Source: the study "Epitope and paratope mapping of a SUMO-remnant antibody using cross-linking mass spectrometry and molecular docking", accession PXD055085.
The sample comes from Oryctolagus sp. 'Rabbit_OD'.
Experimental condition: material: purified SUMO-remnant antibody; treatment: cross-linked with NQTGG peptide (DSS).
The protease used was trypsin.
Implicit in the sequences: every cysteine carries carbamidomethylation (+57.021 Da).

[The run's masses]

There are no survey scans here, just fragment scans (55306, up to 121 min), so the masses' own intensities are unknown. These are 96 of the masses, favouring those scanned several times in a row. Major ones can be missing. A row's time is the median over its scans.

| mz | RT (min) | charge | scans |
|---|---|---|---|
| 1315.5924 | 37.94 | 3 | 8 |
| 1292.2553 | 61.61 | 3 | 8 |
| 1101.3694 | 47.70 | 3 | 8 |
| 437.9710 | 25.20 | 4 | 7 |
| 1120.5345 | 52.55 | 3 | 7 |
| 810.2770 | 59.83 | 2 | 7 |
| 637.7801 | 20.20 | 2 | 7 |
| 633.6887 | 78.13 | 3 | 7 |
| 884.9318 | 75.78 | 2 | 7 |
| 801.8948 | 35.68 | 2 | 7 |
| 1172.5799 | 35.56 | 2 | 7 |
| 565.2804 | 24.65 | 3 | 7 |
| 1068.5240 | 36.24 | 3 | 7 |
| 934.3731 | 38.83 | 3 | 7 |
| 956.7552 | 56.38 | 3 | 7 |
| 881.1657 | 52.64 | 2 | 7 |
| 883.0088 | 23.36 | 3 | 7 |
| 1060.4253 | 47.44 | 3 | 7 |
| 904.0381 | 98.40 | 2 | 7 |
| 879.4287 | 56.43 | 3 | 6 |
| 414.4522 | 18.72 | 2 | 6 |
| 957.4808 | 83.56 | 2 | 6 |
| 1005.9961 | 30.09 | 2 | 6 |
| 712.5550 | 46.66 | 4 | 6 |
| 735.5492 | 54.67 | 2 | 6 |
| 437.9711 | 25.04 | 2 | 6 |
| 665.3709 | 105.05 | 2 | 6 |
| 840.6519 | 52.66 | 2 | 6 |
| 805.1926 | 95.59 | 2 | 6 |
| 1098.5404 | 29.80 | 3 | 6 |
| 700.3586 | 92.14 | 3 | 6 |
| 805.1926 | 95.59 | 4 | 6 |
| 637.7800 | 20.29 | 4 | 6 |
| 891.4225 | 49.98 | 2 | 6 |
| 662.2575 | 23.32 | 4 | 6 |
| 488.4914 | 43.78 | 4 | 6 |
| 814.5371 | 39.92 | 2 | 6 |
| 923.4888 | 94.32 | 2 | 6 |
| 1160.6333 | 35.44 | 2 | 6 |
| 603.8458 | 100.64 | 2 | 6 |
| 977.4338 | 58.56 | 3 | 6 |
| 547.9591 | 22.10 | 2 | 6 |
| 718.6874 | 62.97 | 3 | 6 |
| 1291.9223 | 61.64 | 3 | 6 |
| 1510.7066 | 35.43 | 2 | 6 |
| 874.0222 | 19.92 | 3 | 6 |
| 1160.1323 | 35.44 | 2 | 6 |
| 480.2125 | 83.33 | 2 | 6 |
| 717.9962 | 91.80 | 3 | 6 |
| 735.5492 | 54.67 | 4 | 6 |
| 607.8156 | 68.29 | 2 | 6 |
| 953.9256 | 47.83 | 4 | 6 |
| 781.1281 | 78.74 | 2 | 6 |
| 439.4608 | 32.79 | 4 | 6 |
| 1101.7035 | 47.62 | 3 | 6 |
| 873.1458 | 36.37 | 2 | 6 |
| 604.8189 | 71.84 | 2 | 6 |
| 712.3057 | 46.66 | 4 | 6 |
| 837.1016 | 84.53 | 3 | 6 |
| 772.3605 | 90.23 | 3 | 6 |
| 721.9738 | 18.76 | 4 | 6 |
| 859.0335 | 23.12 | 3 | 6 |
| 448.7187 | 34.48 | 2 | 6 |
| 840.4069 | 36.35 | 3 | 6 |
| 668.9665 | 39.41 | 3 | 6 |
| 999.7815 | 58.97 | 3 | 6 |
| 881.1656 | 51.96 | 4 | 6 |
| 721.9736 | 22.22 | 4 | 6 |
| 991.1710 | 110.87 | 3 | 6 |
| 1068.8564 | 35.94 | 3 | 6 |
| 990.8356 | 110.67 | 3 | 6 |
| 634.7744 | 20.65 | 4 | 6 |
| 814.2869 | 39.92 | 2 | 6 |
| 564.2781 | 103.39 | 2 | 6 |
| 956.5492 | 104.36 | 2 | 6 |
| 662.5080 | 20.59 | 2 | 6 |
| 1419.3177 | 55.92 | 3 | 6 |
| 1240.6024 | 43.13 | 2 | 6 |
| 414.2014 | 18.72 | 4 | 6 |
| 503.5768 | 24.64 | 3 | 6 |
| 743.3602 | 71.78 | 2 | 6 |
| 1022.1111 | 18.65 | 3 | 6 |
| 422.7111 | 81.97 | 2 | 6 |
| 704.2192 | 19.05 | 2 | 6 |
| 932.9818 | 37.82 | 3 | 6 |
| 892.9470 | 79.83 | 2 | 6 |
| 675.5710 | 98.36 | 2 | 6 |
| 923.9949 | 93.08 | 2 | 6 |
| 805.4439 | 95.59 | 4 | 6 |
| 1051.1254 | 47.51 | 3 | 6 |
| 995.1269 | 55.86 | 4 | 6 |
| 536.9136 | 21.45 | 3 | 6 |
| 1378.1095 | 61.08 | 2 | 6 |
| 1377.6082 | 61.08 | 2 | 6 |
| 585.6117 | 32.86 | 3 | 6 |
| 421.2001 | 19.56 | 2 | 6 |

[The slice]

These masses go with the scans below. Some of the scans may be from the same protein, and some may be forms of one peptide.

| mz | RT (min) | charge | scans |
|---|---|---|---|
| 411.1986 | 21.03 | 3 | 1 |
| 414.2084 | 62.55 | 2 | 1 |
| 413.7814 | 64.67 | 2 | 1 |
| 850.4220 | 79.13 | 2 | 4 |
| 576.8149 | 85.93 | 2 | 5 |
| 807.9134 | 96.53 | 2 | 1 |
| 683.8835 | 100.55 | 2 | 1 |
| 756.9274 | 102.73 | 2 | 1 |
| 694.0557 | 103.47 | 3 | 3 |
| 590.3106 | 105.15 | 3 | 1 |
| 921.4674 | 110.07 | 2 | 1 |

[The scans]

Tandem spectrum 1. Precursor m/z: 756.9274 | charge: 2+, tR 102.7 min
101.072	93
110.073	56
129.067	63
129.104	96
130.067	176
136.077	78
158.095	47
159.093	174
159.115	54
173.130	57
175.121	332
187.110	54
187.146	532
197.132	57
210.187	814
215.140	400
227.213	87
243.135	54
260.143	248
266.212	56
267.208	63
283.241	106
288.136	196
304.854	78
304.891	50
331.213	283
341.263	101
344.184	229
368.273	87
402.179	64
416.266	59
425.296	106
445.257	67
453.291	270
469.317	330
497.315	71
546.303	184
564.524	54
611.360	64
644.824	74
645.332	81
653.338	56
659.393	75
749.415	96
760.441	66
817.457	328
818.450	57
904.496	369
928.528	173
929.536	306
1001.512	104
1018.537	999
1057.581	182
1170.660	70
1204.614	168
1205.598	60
Proposed sequence: TLELQGLLNDLQR - confident
Fragment matches:
  175.121 y1+
  416.266 y3+
  645.332 y5+
  928.528 y8+
  215.140 b2+
  344.184 b3+
  158.095 y1-NH3+
  197.132 b2-H2O+
  187.146 a2+
  101.072 Imm-Q

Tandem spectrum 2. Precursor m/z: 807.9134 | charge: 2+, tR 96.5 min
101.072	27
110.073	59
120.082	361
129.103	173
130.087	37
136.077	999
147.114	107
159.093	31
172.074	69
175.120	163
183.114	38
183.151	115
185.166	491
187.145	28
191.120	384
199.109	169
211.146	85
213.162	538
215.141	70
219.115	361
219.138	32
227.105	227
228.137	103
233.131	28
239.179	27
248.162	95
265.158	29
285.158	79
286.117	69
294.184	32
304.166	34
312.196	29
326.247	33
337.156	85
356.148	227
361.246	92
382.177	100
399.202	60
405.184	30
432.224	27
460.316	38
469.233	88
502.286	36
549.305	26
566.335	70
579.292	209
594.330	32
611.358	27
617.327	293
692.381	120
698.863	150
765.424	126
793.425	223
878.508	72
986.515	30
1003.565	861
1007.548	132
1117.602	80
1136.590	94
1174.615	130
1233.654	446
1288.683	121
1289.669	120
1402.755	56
Proposed sequence: AFYPEEISSMVLTK - confident
Fragment matches:
  147.114 y1+
  248.162 y2+
  361.246 y3+
  460.316 y4+
  765.424 y7+
  878.508 y8+
  1007.548 y9+
  1136.590 y10+
  1233.654 y11+
  617.327 y11++
  698.863 y12++
  219.115 b2+
  382.177 b3+
  129.103 y1-H2O+
  130.087 y1-NH3+
  191.120 a2+
  185.166 internal VL-CO
  187.145 internal LT-CO
  199.109 internal PE-CO
  213.162 internal VL
  215.141 internal LT
  227.105 internal PE
  356.148 internal PEE
  405.184 internal SSMV
  469.233 internal PEEI
  120.082 Imm-F
  136.077 Imm-Y

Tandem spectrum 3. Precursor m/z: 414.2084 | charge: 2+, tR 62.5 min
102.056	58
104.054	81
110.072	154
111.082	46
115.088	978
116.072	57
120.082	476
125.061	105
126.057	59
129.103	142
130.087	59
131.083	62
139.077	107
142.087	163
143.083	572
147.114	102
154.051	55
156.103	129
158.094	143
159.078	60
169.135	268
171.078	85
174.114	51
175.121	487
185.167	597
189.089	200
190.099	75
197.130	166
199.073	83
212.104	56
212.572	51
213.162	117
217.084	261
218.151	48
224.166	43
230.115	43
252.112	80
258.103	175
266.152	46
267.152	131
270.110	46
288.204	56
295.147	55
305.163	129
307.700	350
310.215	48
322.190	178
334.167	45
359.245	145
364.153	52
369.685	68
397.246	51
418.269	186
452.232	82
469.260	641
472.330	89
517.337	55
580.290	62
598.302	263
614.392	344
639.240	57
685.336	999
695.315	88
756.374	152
Proposed sequence: AAYEAFR - leaning
Fragment matches:
  175.121 y1+
  322.190 y2+
  685.336 y5+
  756.374 y6+
  143.083 b2+
  158.094 y1-NH3+
  305.163 y2-NH3+
  334.167 y5-H2O++
  369.685 y6-H2O++
  115.088 a2+
  364.153 internal AYE
  102.056 Imm-E
  120.082 Imm-F

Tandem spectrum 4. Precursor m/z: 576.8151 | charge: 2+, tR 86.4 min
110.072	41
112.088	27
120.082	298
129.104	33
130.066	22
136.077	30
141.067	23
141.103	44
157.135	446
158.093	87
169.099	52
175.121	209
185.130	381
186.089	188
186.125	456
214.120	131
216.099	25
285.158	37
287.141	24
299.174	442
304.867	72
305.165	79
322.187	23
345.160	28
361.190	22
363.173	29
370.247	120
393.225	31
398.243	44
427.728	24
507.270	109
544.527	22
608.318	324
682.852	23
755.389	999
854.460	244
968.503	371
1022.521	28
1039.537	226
Proposed sequence: IANVFTNAFR - confident
Fragment matches:
  175.121 y1+
  322.187 y2+
  393.225 y3+
  507.270 y4+
  608.318 y5+
  755.389 y6+
  854.460 y7+
  427.728 y7++
  968.503 y8+
  1039.537 y9+
  185.130 b2+
  299.174 b3+
  398.243 b4+
  158.093 y1-NH3+
  305.165 y2-NH3+
  1022.521 y9-NH3+
  157.135 a2+
  370.247 a4+
  186.089 internal AN
  186.125 internal NV-CO
  214.120 internal NV
  216.099 internal TN
  285.158 internal ANV
  361.190 internal NVF
  112.088 Imm-R-NH3
  120.082 Imm-F

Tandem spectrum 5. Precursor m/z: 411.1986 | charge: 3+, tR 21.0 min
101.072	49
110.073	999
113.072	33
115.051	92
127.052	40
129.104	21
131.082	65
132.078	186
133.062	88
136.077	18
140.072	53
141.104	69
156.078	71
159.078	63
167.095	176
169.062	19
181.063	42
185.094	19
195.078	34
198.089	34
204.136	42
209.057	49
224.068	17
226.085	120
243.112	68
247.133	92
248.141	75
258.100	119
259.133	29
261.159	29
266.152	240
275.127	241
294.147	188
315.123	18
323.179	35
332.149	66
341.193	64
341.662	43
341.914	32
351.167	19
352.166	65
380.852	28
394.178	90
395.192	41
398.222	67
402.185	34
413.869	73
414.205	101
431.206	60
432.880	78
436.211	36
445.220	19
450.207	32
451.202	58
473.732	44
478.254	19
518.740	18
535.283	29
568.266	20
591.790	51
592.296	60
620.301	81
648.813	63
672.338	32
Proposed sequence: NQVAM[Oxidation]NPQNTV - doubtful
Fragment matches:
  672.338 y6+
  243.112 b2+
  226.085 b2-NH3+
  101.072 Imm-Q

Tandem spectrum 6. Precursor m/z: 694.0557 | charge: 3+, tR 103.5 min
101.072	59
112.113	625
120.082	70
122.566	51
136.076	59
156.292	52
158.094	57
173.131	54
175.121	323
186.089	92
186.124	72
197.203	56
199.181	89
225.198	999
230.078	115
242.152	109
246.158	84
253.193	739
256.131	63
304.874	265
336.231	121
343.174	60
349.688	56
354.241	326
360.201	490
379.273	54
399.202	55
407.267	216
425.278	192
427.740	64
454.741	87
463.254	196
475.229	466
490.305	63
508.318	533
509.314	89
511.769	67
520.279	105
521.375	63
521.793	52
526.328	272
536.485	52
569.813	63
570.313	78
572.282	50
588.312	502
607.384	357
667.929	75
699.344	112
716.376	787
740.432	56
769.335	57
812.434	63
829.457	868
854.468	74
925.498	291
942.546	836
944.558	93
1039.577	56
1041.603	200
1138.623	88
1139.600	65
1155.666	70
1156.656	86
Proposed sequence: IISATLENAQPILQIDNAR - confident
Fragment matches:
  175.121 y1+
  246.158 y2+
  360.201 y3+
  475.229 y4+
  588.312 y5+
  716.376 y6+
  829.457 y7+
  942.546 y8+
  1138.623 b11+
  158.094 y1-NH3+
  343.174 y3-NH3+
  699.344 y6-NH3+
  349.688 y6-H2O++
  812.434 y7-NH3+
  463.254 y8-NH3++
  199.181 a2+
  186.089 internal NA
  230.078 internal DN
  242.152 internal LQ
  101.072 Imm-Q

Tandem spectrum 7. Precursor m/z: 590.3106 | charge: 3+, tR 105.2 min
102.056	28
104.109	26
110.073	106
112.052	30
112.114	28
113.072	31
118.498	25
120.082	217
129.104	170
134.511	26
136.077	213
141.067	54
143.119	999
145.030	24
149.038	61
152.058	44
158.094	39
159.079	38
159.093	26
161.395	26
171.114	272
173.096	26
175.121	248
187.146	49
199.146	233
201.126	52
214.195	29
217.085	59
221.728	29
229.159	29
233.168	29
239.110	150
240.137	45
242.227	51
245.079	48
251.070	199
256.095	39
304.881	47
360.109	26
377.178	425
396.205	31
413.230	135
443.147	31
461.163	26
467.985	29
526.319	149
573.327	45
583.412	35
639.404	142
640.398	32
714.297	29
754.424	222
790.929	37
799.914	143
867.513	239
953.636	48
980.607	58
Proposed sequence: GIGTDEDTIIDIITHR - confident
Fragment matches:
  175.121 y1+
  413.230 y3+
  526.319 y4+
  639.404 y5+
  754.424 y6+
  867.513 y7+
  980.607 y8+
  799.914 y14++
  171.114 b2+
  158.094 y1-NH3+
  396.205 y3-NH3+
  143.119 a2+
  141.067 internal GT-H2O
  159.079 internal GT
  217.085 internal TD
  245.079 internal DE
  360.109 internal DED
  102.056 Imm-E
  110.073 Imm-H

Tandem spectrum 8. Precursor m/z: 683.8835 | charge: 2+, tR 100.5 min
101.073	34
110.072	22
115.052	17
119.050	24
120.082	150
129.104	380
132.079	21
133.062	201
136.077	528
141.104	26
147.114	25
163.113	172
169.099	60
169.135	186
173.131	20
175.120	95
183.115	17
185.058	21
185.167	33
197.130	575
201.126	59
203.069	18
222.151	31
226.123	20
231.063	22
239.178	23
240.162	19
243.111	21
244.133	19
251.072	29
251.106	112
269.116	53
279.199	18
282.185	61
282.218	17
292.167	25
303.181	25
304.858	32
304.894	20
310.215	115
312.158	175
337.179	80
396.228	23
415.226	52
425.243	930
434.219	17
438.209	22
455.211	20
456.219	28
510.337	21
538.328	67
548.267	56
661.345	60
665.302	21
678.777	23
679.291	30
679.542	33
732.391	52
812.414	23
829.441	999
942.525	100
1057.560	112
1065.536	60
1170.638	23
Proposed sequence: [Delta:H(2)C(2)]-IGLDLPALNMQR - fairly confident
Fragment matches:
  175.120 y1+
  303.181 y2+
  434.219 y3+
  548.267 y4+
  661.345 y5+
  732.391 y6+
  829.441 y7+
  415.226 y7++
  942.525 y8+
  1057.560 y9+
  1170.638 y10+
  197.130 b2+
  310.215 b3+
  425.243 b4+
  538.328 b5+
  812.414 y7-NH3+
  169.135 a2+
  282.218 a3+
  141.104 internal PA-CO
  169.099 internal PA
  282.185 internal LPA
  396.228 internal PALN
  101.073 Imm-Q

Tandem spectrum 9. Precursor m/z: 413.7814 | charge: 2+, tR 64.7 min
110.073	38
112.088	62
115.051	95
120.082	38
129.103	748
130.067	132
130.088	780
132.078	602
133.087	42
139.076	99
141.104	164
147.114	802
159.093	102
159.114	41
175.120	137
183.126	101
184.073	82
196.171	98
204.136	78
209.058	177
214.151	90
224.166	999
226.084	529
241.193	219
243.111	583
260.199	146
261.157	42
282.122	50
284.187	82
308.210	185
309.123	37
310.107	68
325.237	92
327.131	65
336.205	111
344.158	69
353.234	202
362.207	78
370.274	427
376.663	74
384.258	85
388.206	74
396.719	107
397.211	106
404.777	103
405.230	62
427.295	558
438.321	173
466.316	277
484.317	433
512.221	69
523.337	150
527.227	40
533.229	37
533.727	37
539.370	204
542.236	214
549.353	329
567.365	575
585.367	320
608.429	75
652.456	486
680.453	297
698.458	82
Proposed sequence: KLPKVNK - tentative
Fragment matches:
  147.114 y1+
  261.157 y2+
  585.367 y5+
  698.458 y6+
  680.453 b6+
  129.103 y1-H2O+
  130.088 y1-NH3+
  652.456 a6+
  404.777 parent-H2O++

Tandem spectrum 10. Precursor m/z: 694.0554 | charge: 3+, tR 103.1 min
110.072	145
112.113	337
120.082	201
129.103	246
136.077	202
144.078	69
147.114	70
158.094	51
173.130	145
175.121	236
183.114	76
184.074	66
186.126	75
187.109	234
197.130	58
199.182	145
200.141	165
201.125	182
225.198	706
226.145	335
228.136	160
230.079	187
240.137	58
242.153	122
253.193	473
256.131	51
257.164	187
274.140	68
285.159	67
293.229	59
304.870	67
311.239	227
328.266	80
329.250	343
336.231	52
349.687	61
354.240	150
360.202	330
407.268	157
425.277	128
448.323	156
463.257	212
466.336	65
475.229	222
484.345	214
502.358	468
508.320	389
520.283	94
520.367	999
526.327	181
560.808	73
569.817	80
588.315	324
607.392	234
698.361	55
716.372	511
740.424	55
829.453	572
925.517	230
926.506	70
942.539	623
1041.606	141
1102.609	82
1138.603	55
The same precursor as scan 6 and at about the same time. Recurring here: that scan's b11+, y1+, y3+, y4+, y5+, y6+, y7+ and y8+.
Proposed sequence: IISATLENAQPILQIDNAR - fairly confident
Fragment matches:
  175.121 y1+
  360.202 y3+
  475.229 y4+
  588.315 y5+
  716.372 y6+
  829.453 y7+
  942.539 y8+
  1138.603 b11+
  158.094 y1-NH3+
  698.361 y6-H2O+
  349.687 y6-H2O++
  925.517 y8-NH3+
  463.257 y8-NH3++
  199.182 a2+

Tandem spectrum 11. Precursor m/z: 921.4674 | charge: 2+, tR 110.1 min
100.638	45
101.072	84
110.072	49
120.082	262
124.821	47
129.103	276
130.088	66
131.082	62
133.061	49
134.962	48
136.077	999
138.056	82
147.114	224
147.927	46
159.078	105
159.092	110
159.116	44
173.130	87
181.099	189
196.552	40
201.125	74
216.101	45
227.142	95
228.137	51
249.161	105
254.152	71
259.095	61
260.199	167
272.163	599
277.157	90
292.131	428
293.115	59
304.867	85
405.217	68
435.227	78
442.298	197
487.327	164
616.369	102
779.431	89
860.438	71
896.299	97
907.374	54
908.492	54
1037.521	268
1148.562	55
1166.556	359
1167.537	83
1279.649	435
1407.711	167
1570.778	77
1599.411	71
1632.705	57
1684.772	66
Proposed sequence: SAIYQLEEEYENLLK - confident
Fragment matches:
  147.114 y1+
  260.199 y2+
  487.327 y4+
  616.369 y5+
  779.431 y6+
  1037.521 y8+
  1166.556 y9+
  1279.649 y10+
  1407.711 y11+
  1570.778 y12+
  159.078 b2+
  272.163 b3+
  435.227 b4+
  129.103 y1-H2O+
  130.088 y1-NH3+
  1148.562 y9-H2O+
  254.152 b3-H2O+
  131.082 a2+
  228.137 internal NL
  249.161 internal IY-CO
  259.095 internal EE
  277.157 internal IY
  292.131 internal YQ
  293.115 internal EY
  405.217 internal IYQ
  101.072 Imm-Q
  136.077 Imm-Y

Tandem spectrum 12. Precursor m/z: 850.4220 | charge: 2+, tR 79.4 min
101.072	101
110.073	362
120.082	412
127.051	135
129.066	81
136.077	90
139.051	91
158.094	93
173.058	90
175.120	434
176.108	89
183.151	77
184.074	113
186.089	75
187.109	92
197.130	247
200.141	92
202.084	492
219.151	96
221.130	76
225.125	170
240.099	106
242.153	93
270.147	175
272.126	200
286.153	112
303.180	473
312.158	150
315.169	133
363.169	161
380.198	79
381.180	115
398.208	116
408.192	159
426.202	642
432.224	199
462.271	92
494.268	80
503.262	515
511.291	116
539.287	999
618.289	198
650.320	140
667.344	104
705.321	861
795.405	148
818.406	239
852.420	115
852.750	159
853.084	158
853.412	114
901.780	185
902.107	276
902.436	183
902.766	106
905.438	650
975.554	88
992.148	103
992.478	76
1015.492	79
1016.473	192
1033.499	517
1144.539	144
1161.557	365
Proposed sequence: [Gln->pyro-Glu]-QISNLQQSISDAEQR - confident
Fragment matches:
  175.120 y1+
  303.180 y2+
  432.224 y3+
  503.262 y4+
  618.289 y5+
  705.321 y6+
  818.406 y7+
  905.438 y8+
  1033.499 y9+
  1161.557 y10+
  225.125 b2+
  312.158 b3+
  426.202 b4+
  539.287 b5+
  667.344 b6+
  795.405 b7+
  158.094 y1-NH3+
  286.153 y2-NH3+
  1015.492 y9-H2O+
  1016.473 y9-NH3+
  1144.539 y10-NH3+
  408.192 b4-H2O+
  650.320 b6-NH3+
  197.130 a2+
  398.208 a4+
  511.291 a5+
  184.074 internal SN-H2O
  202.084 internal SN
  242.153 internal LQ
  315.169 internal ISN
  101.072 Imm-Q

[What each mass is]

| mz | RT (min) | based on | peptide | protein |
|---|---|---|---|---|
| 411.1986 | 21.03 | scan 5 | NQVAM[Oxidation]NPQNTV (only a guess) | HSPA1L, if the peptide is right |
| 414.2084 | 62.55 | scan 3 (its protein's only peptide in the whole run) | AAYEAFR (uncertain) | ALDH5A1, if the peptide is right (rests on one peptide) |
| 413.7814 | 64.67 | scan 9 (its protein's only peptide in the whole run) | KLPKVNK (uncertain) | NOL10, if the peptide is right (rests on one peptide) |
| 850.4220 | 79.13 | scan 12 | [Gln->pyro-Glu]-QISNLQQSISDAEQR | KRT1 of Homo sapiens (or a close relative), a contaminant |
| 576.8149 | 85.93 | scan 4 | IANVFTNAFR | MPO |
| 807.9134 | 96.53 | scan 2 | AFYPEEISSMVLTK | HSPA1L |
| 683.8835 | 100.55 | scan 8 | [Delta:H(2)C(2)]-IGLDLPALNMQR | MPO |
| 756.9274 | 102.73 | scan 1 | TLELQGLLNDLQR | DSP |
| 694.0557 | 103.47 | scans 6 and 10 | IISATLENAQPILQIDNAR | KRT16 (or a close relative) |
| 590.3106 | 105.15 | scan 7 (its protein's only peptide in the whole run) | GIGTDEDTIIDIITHR | ANXA6 (rests on one peptide) |
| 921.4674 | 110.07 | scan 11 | SAIYQLEEEYENLLK | DSP |

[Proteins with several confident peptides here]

- Scans 1 and 11: 2 peptides of Desmoplakin (DSP, G1T4V7, Oryctolagus cuniculus). These scans cover residues 185-199 and 1702-1714 of its 2814 residues.
- Scans 4 and 8: 2 peptides of Myeloperoxidase (MPO, A0A5F9DBQ8, Oryctolagus cuniculus). These scans cover residues 470-479 and 559-570 of its 725 residues.